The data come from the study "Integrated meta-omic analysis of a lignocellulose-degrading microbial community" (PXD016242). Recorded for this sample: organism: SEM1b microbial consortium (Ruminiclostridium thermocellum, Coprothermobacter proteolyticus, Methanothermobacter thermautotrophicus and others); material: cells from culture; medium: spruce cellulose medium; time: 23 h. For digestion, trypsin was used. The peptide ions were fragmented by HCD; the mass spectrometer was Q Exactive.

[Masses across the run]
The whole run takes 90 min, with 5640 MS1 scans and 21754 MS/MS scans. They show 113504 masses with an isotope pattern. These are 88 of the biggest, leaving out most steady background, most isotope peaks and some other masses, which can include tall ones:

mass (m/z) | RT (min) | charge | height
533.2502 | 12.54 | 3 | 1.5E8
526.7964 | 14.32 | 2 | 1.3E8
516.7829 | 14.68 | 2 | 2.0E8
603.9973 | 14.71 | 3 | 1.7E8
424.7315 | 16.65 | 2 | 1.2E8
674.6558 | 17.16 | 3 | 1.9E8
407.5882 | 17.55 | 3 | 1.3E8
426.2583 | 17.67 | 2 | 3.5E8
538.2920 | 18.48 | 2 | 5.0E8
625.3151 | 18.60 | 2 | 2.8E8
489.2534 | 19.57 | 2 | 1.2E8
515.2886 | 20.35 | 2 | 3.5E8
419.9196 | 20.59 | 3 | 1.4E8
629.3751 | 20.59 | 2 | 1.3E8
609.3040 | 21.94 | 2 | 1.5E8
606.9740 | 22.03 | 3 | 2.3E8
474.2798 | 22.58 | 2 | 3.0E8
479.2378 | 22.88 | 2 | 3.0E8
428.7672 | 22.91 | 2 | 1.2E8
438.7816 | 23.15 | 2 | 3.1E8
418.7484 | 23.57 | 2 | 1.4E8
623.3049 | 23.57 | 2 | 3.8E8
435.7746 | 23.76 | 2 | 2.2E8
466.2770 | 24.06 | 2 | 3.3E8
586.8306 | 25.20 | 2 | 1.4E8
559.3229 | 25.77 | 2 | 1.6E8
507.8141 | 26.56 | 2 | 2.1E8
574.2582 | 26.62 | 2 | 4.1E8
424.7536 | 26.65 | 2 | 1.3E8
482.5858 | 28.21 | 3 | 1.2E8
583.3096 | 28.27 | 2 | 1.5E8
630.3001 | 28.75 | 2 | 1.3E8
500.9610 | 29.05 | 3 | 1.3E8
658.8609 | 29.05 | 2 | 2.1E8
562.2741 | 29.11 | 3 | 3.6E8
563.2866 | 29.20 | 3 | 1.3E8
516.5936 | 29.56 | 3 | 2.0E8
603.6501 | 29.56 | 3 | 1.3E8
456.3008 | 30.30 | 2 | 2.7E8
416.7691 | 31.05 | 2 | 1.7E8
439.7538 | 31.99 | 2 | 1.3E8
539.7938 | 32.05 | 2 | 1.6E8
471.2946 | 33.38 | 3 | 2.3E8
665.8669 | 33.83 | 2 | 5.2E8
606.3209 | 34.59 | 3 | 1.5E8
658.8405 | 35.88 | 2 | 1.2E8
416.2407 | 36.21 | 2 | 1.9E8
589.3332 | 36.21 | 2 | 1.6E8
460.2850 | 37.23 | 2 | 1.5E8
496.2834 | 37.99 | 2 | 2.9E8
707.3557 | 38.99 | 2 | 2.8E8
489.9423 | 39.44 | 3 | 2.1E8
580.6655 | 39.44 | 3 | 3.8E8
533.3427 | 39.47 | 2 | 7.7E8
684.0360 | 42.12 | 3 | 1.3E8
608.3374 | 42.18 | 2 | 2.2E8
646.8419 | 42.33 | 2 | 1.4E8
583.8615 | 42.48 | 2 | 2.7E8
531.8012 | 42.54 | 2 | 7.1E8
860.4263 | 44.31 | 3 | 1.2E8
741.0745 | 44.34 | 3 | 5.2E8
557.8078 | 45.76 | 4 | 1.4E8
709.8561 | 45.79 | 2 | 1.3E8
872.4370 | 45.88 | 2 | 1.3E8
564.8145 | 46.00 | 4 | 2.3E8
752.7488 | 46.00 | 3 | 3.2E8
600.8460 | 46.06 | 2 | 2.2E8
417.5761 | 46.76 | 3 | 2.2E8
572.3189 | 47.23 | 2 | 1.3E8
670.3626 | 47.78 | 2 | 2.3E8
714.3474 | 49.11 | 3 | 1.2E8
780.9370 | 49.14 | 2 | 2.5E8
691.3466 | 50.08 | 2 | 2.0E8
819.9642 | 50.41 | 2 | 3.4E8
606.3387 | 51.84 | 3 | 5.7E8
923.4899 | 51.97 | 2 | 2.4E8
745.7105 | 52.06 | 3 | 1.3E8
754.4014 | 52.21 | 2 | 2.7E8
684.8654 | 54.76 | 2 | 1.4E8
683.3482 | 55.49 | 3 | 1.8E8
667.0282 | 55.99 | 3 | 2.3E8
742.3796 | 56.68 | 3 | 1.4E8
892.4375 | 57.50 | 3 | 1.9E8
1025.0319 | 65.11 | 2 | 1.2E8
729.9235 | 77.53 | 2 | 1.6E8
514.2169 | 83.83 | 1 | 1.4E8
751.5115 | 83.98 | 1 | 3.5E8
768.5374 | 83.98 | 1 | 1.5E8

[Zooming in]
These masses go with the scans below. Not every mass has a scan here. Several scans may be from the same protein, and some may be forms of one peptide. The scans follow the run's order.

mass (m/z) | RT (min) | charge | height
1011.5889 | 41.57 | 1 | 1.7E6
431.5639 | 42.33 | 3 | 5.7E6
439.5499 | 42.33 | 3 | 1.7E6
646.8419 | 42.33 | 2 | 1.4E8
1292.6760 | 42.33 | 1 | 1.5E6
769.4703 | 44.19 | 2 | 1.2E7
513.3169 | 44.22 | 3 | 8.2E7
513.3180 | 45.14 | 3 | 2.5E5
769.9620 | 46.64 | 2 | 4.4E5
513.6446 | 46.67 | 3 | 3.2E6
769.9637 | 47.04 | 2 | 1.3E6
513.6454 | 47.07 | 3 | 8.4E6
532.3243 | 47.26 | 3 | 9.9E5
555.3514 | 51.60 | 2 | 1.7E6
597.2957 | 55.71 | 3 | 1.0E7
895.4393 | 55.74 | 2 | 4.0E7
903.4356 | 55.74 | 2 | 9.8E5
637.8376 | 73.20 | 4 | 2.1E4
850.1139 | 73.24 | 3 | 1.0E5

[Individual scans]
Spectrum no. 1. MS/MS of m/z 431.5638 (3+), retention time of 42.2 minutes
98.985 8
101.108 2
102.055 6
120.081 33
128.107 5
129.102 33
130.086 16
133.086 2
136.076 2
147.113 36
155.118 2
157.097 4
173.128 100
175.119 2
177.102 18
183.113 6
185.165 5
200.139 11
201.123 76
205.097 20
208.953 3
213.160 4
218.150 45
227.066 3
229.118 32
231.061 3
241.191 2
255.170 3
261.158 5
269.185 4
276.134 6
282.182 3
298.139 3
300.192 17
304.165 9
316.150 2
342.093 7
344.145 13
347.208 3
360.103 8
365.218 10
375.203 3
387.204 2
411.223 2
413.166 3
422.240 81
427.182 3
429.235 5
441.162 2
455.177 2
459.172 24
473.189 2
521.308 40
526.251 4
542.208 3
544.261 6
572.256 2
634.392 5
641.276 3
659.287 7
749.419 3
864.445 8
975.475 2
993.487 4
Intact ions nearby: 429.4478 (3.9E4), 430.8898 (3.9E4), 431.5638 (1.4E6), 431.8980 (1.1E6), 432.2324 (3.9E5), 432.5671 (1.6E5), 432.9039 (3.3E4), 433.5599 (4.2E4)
Peak assignments:
147.113 → y1 +K
218.150 → y2 +A
365.218 → y3 +F
183.113 → y3++
422.240 → y4 +G
521.308 → y5 +V
261.158 → y5++
634.392 → y6 +L
749.419 → y7 +D
864.445 → y8 +D
993.487 → y9 +E
201.123 → b2 +SI
300.192 → b3 +V
429.235 → b4 +E
544.261 → b5 +D
659.287 → b6 +D
129.102 → y1-H2O
130.086 → y1-NH3
200.139 → y2-H2O
347.208 → y3-H2O
975.475 → y9-H2O
282.182 → b3-H2O
411.223 → b4-H2O
526.251 → b5-H2O
641.276 → b6-H2O
173.128 → a2
157.097 → int. VG
177.102 → int. GF-CO
185.165 → int. IV-CO
205.097 → int. GF
213.160 → int. IV
229.118 → int. VE
231.061 → int. DD
276.134 → int. GFA
304.165 → int. VGF
342.093 → int. EDD-H2O
344.145 → int. VED
360.103 → int. EDD
375.203 → int. VGFA
459.172 → int. VEDD
473.189 → int. EDDL
101.108 → K immonium
102.055 → E immonium
120.081 → F immonium
Candidate peptides:
1) SIVEDDLVGFAK [0.99]

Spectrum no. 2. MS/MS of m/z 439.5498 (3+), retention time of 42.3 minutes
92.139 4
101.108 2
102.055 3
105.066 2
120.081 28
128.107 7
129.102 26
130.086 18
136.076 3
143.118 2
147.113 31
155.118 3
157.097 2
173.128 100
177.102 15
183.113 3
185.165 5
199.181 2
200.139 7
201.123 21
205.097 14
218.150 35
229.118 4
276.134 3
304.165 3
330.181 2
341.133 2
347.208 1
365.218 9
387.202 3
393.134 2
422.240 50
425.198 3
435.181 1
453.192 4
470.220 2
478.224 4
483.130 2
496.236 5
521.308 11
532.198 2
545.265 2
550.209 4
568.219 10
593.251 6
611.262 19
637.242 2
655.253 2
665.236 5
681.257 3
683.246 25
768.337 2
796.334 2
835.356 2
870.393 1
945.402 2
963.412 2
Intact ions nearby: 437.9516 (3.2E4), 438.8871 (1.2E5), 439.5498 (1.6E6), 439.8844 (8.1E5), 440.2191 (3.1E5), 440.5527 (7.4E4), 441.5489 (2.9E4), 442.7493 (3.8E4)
Relative to scan 1, this peptide measures about 23.96 Da heavier. Recurring here: scan 1's b2, y1, y2, y3, y3++, y4 and y5. Moved by the same mass: scan 1's b4 to 453.192, b5 to 568.219, b6 to 683.246.
Peak assignments:
147.113 → y1 +K
218.150 → y2 +A
365.218 → y3 +F
183.113 → y3++
422.240 → y4 +G
521.308 → y5 +V
201.123 → b2 +SI
453.192 → b4 +VE[+23.9581]
568.219 → b5 +D
683.246 → b6 +D
796.334 → b7 +L
129.102 → y1-H2O
130.086 → y1-NH3
200.139 → y2-H2O
347.208 → y3-H2O
435.181 → b4-H2O
550.209 → b5-H2O
665.236 → b6-H2O
173.128 → a2
425.198 → a4
655.253 → a6
768.337 → a7
157.097 → int. VG
177.102 → int. GF-CO
205.097 → int. GF
229.118 → int. DL
276.134 → int. GFA
304.165 → int. VGF
483.130 → int. VE[+23.9581]DD
101.108 → K immonium
120.081 → F immonium
Candidate peptides:
1) SIVEDDLVGFAK plus an aluminium ion in place of three protons (+23.958 Da), site not determined [0.90]

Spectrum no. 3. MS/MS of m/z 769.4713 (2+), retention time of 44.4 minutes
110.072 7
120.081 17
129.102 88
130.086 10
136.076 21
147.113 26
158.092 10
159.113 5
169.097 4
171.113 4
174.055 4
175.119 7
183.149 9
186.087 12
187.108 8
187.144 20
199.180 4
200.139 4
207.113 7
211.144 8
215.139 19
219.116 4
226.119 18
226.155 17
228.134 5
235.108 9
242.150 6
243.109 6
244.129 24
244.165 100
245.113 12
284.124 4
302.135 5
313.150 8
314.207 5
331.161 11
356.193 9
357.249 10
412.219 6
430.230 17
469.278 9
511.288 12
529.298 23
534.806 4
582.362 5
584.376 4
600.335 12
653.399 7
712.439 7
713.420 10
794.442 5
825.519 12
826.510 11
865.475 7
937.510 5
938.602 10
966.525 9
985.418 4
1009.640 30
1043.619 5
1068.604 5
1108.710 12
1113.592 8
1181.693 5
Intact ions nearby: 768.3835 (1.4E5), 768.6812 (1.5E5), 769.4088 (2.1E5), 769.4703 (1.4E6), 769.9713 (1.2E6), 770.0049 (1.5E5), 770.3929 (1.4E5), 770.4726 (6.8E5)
Peak assignments:
147.113 → y1 +K
244.165 → y2 +P
357.249 → y3 +L
584.376 → y5 +NL
712.439 → y6 +Q
825.519 → y7 +L
938.602 → y8 +L
1009.640 → y9 +A
1108.710 → y10 +V
187.108 → b2 +VS
302.135 → b3 +D
430.230 → b4 +K
529.298 → b5 +V
600.335 → b6 +A
713.420 → b7 +L
826.510 → b8 +L
1068.604 → b10 +QN
534.806 → b10++
1181.693 → b11 +L
129.102 → y1-H2O
130.086 → y1-NH3
226.155 → y2-H2O
169.097 → b2-H2O
284.124 → b3-H2O
412.219 → b4-H2O
511.288 → b5-H2O
159.113 → a2
171.113 → int. VA
183.149 → int. LP-CO
200.139 → int. NL-CO
211.144 → int. LP
228.134 → int. NL
242.150 → int. LQ
243.109 → int. QN
244.129 → int. DK
313.150 → int. SDK-H2O
331.161 → int. SDK
356.193 → int. LQN
469.278 → int. LLQN
Candidate peptides:
1) VSDKVALLQNLLPK [0.99]

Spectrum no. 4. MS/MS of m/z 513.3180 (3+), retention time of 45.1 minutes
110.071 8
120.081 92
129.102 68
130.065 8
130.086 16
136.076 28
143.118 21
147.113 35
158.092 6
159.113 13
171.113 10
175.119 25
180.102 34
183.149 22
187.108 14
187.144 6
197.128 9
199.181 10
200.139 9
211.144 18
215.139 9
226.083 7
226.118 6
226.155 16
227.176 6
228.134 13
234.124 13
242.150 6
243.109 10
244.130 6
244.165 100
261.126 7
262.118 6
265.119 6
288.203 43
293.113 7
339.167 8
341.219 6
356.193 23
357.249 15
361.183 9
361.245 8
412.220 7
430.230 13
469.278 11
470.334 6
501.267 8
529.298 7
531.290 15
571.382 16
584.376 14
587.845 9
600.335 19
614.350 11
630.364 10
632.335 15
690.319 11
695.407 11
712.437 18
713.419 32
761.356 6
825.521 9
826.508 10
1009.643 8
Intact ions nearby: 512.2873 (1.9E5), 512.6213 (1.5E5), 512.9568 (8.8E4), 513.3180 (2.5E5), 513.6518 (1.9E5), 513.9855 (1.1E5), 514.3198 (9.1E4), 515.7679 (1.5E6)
The same neutral mass as scan 3, in a different charge state. Shared peaks include that scan's b8, y1, y2, y3, y5, y6, y7 and y9.
Peak assignments:
147.113 → y1 +K
244.165 → y2 +P
357.249 → y3 +L
470.334 → y4 +L
584.376 → y5 +N
712.437 → y6 +Q
825.521 → y7 +L
1009.643 → y9 +AL
187.108 → b2 +VS
430.230 → b4 +DK
529.298 → b5 +V
600.335 → b6 +A
713.419 → b7 +L
826.508 → b8 +L
129.102 → y1-H2O
130.086 → y1-NH3
226.155 → y2-H2O
412.220 → b4-H2O
695.407 → b7-H2O
159.113 → a2
341.219 → int. NLL
356.193 → int. LQN
469.278 → int. LLQN
Candidate peptides:
1) VSDKVALLQNLLPK [0.99]

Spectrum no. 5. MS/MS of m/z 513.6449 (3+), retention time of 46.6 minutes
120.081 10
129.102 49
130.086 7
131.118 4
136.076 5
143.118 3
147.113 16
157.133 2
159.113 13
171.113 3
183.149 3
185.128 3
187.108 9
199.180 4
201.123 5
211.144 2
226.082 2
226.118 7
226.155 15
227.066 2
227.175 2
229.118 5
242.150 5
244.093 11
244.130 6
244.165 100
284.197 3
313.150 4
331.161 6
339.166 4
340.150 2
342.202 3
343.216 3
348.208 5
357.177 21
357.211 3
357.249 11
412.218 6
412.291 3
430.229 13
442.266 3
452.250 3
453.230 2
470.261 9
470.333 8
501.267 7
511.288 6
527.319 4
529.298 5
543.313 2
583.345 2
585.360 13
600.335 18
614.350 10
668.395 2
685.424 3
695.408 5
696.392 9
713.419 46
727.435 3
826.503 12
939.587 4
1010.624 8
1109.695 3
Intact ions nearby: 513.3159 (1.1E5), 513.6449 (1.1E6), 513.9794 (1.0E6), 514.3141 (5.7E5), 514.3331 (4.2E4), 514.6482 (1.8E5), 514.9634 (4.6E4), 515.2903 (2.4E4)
Against scan 4, the neutral mass is about 0.98 Da heavier. Shared peaks include that scan's b5, b6, b7, b8, y1, y2, y3 and y4. Moved by the same mass: scan 4's y5 to 585.360, y9 to 1010.624.
Peak assignments:
147.113 → y1 +K
244.165 → y2 +P
357.249 → y3 +L
470.333 → y4 +L
585.360 → y5 +N[+0.9840]
939.587 → y8 +LLQ
1010.624 → y9 +A
1109.695 → y10 +V
187.108 → b2 +VS
430.229 → b4 +DK
529.298 → b5 +V
600.335 → b6 +A
713.419 → b7 +L
357.211 → b7++
826.503 → b8 +L
129.102 → y1-H2O
130.086 → y1-NH3
226.155 → y2-H2O
668.395 → y12-NH3++
412.218 → b4-H2O
511.288 → b5-H2O
695.408 → b7-H2O
696.392 → b7-NH3
348.208 → b7-H2O++
159.113 → a2
685.424 → a7
143.118 → int. VA-CO
157.133 → int. AL-CO
171.113 → int. VA
183.149 → int. LP-CO
185.128 → int. AL
199.180 → int. LL-CO
201.123 → int. N[+0.9840]L-CO
211.144 → int. LP
227.175 → int. LL
229.118 → int. N[+0.9840]L
242.150 → int. LQ
244.093 → int. QN[+0.9840]
244.130 → int. DK
284.197 → int. VAL
313.150 → int. SDK-H2O
331.161 → int. SDK
342.202 → int. N[+0.9840]LL
357.177 → int. LQN[+0.9840]
412.291 → int. KVAL
470.261 → int. LLQN[+0.9840]
Candidate peptides:
1) VSDKVALLQN[+0.9840]LLPK [0.98]

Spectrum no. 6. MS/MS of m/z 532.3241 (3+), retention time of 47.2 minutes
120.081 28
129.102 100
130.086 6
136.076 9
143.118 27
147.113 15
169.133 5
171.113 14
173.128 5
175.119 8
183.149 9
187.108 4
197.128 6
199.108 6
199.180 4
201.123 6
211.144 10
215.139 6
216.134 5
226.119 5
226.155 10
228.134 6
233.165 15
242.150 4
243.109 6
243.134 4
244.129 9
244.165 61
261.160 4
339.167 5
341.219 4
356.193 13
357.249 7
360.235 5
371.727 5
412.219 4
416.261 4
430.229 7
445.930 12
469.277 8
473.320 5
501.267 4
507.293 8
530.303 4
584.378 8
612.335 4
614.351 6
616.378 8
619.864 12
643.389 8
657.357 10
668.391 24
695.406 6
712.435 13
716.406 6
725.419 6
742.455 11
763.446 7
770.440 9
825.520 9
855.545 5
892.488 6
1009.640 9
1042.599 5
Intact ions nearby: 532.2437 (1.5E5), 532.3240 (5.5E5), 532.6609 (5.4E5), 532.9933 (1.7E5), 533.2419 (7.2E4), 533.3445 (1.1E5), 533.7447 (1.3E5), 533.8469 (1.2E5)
Against scan 4, this peptide measures about 57.02 Da heavier. Recurring here: that scan's y1, y2, y3, y5, y6, y7 and y9. Shifted by that mass: scan 4's b2 to 244.129, b6 to 657.357, b7 to 770.440.
Peak assignments:
147.113 → y1 +K
244.165 → y2 +P
357.249 → y3 +L
584.378 → y5 +NL
712.435 → y6 +Q
825.520 → y7 +L
1009.640 → y9 +AL
244.129 → b2 +[+57.0215]-VS
657.357 → b6
770.440 → b7 +L
619.864 → b11++
130.086 → y1-NH3
226.155 → y2-H2O
695.406 → y6-NH3
226.119 → b2-H2O
129.102 → a1
216.134 → a2
143.118 → int. VA-CO
171.113 → int. VA
183.149 → int. LP-CO
211.144 → int. LP
228.134 → int. NL
242.150 → int. LQ
243.109 → int. QN
341.219 → int. NLL
356.193 → int. LQN
430.229 → int. SDKV
469.277 → int. LLQN
Candidate peptides:
1) [+57.0215]-VSDKVALLQNLLPK [0.55]
2) VSDK[+57.0215]VALLQNLLPK [0.10]
3) other [0.35]
The fragments leave the site open.

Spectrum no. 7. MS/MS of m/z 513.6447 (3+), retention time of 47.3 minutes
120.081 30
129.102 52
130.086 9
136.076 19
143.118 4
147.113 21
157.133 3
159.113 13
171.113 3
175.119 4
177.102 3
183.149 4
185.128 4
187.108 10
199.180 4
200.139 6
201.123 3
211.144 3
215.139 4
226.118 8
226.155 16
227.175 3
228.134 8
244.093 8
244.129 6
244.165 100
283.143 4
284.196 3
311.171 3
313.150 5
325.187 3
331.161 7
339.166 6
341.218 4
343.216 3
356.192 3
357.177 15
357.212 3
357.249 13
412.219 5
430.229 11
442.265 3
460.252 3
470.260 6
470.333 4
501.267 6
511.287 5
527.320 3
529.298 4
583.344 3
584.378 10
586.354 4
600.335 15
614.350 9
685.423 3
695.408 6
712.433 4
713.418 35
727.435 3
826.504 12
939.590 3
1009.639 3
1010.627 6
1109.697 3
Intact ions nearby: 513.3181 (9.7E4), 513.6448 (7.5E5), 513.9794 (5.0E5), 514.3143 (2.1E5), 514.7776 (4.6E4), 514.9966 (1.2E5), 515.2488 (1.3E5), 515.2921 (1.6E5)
The same precursor as scan 5. A modification may sit on another residue here, which would move the fragments between the two sites. Recurring here: that scan's b8, y1, y2, y3, y4, y8, y9 and y10.
Peak assignments:
147.113 → y1 +K
244.165 → y2 +P
357.249 → y3 +L
470.333 → y4 +L
584.378 → y5 +N
939.590 → y8 +LLQ[+0.9840]
1010.627 → y9 +A
1109.697 → y10 +V
187.108 → b2 +VS
430.229 → b4 +DK
529.298 → b5 +V
600.335 → b6 +A
713.418 → b7 +L
357.212 → b7++
826.504 → b8 +L
129.102 → y1-H2O
130.086 → y1-NH3
226.155 → y2-H2O
412.219 → b4-H2O
511.287 → b5-H2O
695.408 → b7-H2O
159.113 → a2
685.423 → a7
143.118 → int. VA-CO
157.133 → int. AL-CO
171.113 → int. VA
183.149 → int. LP-CO
185.128 → int. AL
199.180 → int. LL-CO
200.139 → int. NL-CO
211.144 → int. LP
227.175 → int. LL
228.134 → int. NL
244.093 → int. Q[+0.9840]N
244.129 → int. DK
284.196 → int. VAL
313.150 → int. SDK-H2O
331.161 → int. SDK
341.218 → int. NLL
357.177 → int. LQ[+0.9840]N
470.260 → int. LLQ[+0.9840]N
Candidate peptides:
1) VSDKVALLQ[+0.9840]NLLPK [0.90]

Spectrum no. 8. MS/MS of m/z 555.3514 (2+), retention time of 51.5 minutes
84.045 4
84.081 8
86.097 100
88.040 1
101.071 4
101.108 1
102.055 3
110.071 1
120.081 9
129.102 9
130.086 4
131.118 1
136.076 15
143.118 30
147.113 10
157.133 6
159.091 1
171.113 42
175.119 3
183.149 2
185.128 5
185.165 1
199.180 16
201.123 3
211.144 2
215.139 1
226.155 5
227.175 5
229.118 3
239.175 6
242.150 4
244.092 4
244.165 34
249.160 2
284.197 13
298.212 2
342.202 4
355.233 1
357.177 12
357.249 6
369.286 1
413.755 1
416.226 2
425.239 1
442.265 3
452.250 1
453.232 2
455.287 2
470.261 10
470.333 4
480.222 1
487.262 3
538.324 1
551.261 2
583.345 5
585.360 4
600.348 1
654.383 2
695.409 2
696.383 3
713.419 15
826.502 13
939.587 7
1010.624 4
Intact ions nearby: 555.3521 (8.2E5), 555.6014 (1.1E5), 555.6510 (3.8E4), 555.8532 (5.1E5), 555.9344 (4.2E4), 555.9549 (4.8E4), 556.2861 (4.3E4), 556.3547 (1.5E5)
Compared with scan 7, the neutral mass is about 429.22 Da lighter. Recurring here: that scan's y1, y2, y3, y4, y8 and y9. Moved by the same mass: scan 7's b6 to 171.113 (b2 here), b7 to 284.197 (b3 here).
Peak assignments:
147.113 → y1 +K
244.165 → y2 +P
357.249 → y3 +L
470.333 → y4 +L
585.360 → y5 +N[+0.9840]
713.419 → y6 +Q
826.502 → y7 +L
413.755 → y7++
939.587 → y8 +L
1010.624 → y9 +A
171.113 → b2 +VA
284.197 → b3 +L
129.102 → y1-H2O
130.086 → y1-NH3
226.155 → y2-H2O
143.118 → a2
157.133 → int. AL-CO
183.149 → int. LP-CO
185.128 → int. AL
199.180 → int. LL-CO
201.123 → int. N[+0.9840]L-CO
211.144 → int. LP
227.175 → int. LL
229.118 → int. N[+0.9840]L
242.150 → int. LQ
244.092 → int. QN[+0.9840]
298.212 → int. ALL
342.202 → int. N[+0.9840]LL
355.233 → int. LLQ
357.177 → int. LQN[+0.9840]
470.261 → int. LLQN[+0.9840]
84.045 → Q-NH3 immonium
84.081 → K-NH3 immonium
86.097 → L/I immonium
101.071 → Q immonium
101.108 → K immonium
Candidate peptides:
1) VALLQN[+0.9840]LLPK [0.98]

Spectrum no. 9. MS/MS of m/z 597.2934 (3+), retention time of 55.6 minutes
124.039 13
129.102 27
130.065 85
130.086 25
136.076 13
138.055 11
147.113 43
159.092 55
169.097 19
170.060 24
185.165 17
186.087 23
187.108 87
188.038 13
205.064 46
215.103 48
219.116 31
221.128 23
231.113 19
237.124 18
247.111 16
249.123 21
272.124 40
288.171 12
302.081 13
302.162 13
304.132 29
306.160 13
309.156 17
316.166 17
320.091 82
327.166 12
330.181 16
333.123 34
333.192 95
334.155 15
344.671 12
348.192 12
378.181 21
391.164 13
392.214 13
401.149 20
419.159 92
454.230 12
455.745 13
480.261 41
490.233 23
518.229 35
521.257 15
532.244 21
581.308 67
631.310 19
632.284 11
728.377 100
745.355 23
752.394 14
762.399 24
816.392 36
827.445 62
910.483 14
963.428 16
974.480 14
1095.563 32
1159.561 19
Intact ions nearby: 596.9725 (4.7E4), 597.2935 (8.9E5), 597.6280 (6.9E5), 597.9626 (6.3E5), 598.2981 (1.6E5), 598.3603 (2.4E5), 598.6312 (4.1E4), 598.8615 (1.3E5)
Peak assignments:
147.113 → y1 +K
333.192 → y2 +W
480.261 → y3 +F
581.308 → y4 +T
728.377 → y5 +F
827.445 → y6 +V
974.480 → y7 +M[+15.9949]
1159.561 → y10 +GGA
215.103 → b2 +VD
272.124 → b3 +G
419.159 → b4 +M[+15.9949]
518.229 → b5 +V
631.310 → b6 +I
745.355 → b8 +GG
816.392 → b9 +A
963.428 → b10 +M[+15.9949]
129.102 → y1-H2O
130.086 → y1-NH3
316.166 → y2-NH3
910.483 → y7-CH4SO
1095.563 → y10-CH4SO
401.149 → b4-H2O
454.230 → b5-CH4SO
752.394 → b9-CH4SO
187.108 → a2
391.164 → a4
490.233 → a5
186.087 → int. GGA
205.064 → int. GM[+15.9949]
219.116 → int. M[+15.9949]V-CO
221.128 → int. FT-CO
231.113 → int. FT-H2O
247.111 → int. M[+15.9949]V
249.123 → int. FT
304.132 → int. GM[+15.9949]V
306.160 → int. FW-CO
320.091 → int. DGM[+15.9949]
330.181 → int. VFT-H2O
333.123 → int. GGAM[+15.9949]
334.155 → int. FW
348.192 → int. VFT
159.092 → W immonium
Candidate peptides:
1) VDGM[+15.9949]VIGGAM[+15.9949]VFTFWK [0.99]

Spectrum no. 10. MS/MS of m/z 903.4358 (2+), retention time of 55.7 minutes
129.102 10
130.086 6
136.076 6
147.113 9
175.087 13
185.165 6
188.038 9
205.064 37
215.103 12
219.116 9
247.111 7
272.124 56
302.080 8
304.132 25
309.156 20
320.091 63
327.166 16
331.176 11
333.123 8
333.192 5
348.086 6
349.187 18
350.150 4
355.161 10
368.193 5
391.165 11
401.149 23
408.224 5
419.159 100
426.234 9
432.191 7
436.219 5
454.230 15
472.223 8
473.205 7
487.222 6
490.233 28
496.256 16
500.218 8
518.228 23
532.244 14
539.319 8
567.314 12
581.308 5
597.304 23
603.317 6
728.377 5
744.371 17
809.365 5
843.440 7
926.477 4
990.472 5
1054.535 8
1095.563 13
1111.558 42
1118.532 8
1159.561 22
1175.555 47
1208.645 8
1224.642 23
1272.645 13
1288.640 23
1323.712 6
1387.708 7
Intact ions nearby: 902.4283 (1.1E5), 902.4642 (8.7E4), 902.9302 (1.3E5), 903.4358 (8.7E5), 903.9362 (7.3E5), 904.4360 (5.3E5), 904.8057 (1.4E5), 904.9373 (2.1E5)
Compared with scan 9, this peptide measures about 16.00 Da heavier. Recurring here: that scan's b2, b3, b4, b5, y1, y2, y4 and y5. Shifted by that mass: that scan's y7 to 990.472, y10 to 1175.555.
Peak assignments:
147.113 → y1 +K
333.192 → y2 +W
581.308 → y4 +TF
728.377 → y5 +F
990.472 → y7 +M[+31.9898]V
1118.532 → y9 +GA
1175.555 → y10 +G
1288.640 → y11 +I
1387.708 → y12 +V
215.103 → b2 +VD
272.124 → b3 +G
419.159 → b4 +M[+15.9949]
518.228 → b5 +V
129.102 → y1-H2O
130.086 → y1-NH3
355.161 → b4-CH4SO
401.149 → b4-H2O
454.230 → b5-CH4SO
500.218 → b5-H2O
567.314 → b6-CH4SO
391.165 → a4
490.233 → a5
304.132 → int. GM[+15.9949]V
320.091 → int. DGM[+15.9949]
Candidate peptides:
1) VDGM[+15.9949]VIGGAM[+31.9898]VFTFWK [0.90]

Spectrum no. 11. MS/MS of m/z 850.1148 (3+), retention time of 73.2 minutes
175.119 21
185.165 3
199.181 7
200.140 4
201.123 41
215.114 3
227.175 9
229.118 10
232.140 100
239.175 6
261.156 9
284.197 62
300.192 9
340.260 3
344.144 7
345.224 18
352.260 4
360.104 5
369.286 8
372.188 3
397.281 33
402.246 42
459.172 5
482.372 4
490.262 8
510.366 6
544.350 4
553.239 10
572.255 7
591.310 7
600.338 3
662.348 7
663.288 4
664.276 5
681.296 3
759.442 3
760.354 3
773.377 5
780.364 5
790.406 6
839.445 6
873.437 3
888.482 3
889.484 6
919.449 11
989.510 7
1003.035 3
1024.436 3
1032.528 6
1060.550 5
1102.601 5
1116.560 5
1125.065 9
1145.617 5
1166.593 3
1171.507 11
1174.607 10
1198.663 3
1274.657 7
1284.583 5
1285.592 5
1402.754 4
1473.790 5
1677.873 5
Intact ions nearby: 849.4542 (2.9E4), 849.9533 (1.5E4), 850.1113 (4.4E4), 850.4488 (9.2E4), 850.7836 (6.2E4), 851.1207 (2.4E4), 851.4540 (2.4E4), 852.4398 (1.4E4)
Against scan 1, the neutral mass is about 1255.65 Da heavier. The peaks in common include scan 1's b2 and b3. Shifted by that mass: scan 1's y1 to 1402.754 (y12 here), y2 to 1473.790 (y13 here), y4 to 1677.873 (y15 here).
Peak assignments:
261.156 → y2 +NK
490.262 → y4 +TQ
591.310 → y5 +T
662.348 → y6 +A
790.406 → y7 +Q
919.449 → y8 +E
1032.528 → y9 +L
1145.617 → y10 +L
1402.754 → y12 +KE
1473.790 → y13 +A
1677.873 → y15 +GF
839.445 → y15++
1003.035 → y18++ +DLV
1060.550 → y19++ +D
1125.065 → y20++ +E
1174.607 → y21++ +V
201.123 → b2 +SI
300.192 → b3 +V
1274.657 → b12
372.188 → y3-NH3
773.377 → y7-NH3
1116.560 → y20-NH3++
344.144 → int. VED
360.104 → int. EDD
459.172 → int. VEDD
Candidate peptides:
1) SIVEDDLVGFAKELLEQATTQNK [0.99]

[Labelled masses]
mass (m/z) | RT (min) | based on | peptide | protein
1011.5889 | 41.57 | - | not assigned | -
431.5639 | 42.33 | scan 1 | SIVEDDLVGFAK | pgk
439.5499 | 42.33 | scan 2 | SIVEDDLVGFAK with an aluminium ion in place of three protons (+23.958 Da); the site is not settled | pgk
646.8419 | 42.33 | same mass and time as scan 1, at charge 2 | SIVEDDLVGFAK | pgk
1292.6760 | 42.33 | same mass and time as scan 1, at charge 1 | SIVEDDLVGFAK | pgk
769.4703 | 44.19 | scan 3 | VSDKVALLQNLLPK | pgk
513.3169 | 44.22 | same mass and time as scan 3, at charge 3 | VSDKVALLQNLLPK | pgk
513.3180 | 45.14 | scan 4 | VSDKVALLQNLLPK | pgk
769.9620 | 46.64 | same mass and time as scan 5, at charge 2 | VSDKVALLQN[+0.9840]LLPK | pgk
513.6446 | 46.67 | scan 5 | VSDKVALLQN[+0.9840]LLPK | pgk
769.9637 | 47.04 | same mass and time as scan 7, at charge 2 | VSDKVALLQ[+0.9840]NLLPK | pgk
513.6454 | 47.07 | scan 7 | VSDKVALLQ[+0.9840]NLLPK | pgk
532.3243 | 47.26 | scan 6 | [+57.0215]-VSDKVALLQNLLPK (uncertain) | pgk, if the peptide is right
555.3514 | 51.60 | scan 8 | VALLQN[+0.9840]LLPK | pgk
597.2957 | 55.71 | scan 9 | VDGM[+15.9949]VIGGAM[+15.9949]VFTFWK | pgk
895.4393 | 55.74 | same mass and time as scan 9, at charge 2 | VDGM[+15.9949]VIGGAM[+15.9949]VFTFWK | pgk
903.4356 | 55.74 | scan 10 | VDGM[+15.9949]VIGGAM[+31.9898]VFTFWK | pgk
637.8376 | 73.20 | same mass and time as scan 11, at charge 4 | SIVEDDLVGFAKELLEQATTQNK | pgk
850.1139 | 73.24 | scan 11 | SIVEDDLVGFAKELLEQATTQNK | pgk

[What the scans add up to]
- Scans 1, 2, 3, 4, 5, 7, 8, 9, 10 and 11: 5 peptides of Phosphoglycerate kinase (pgk, B5Y8I0, Coprothermobacter proteolyticus). These scans cover residues 199-228 and 237-259 of its 393 residues. Scan 6 may belong here too.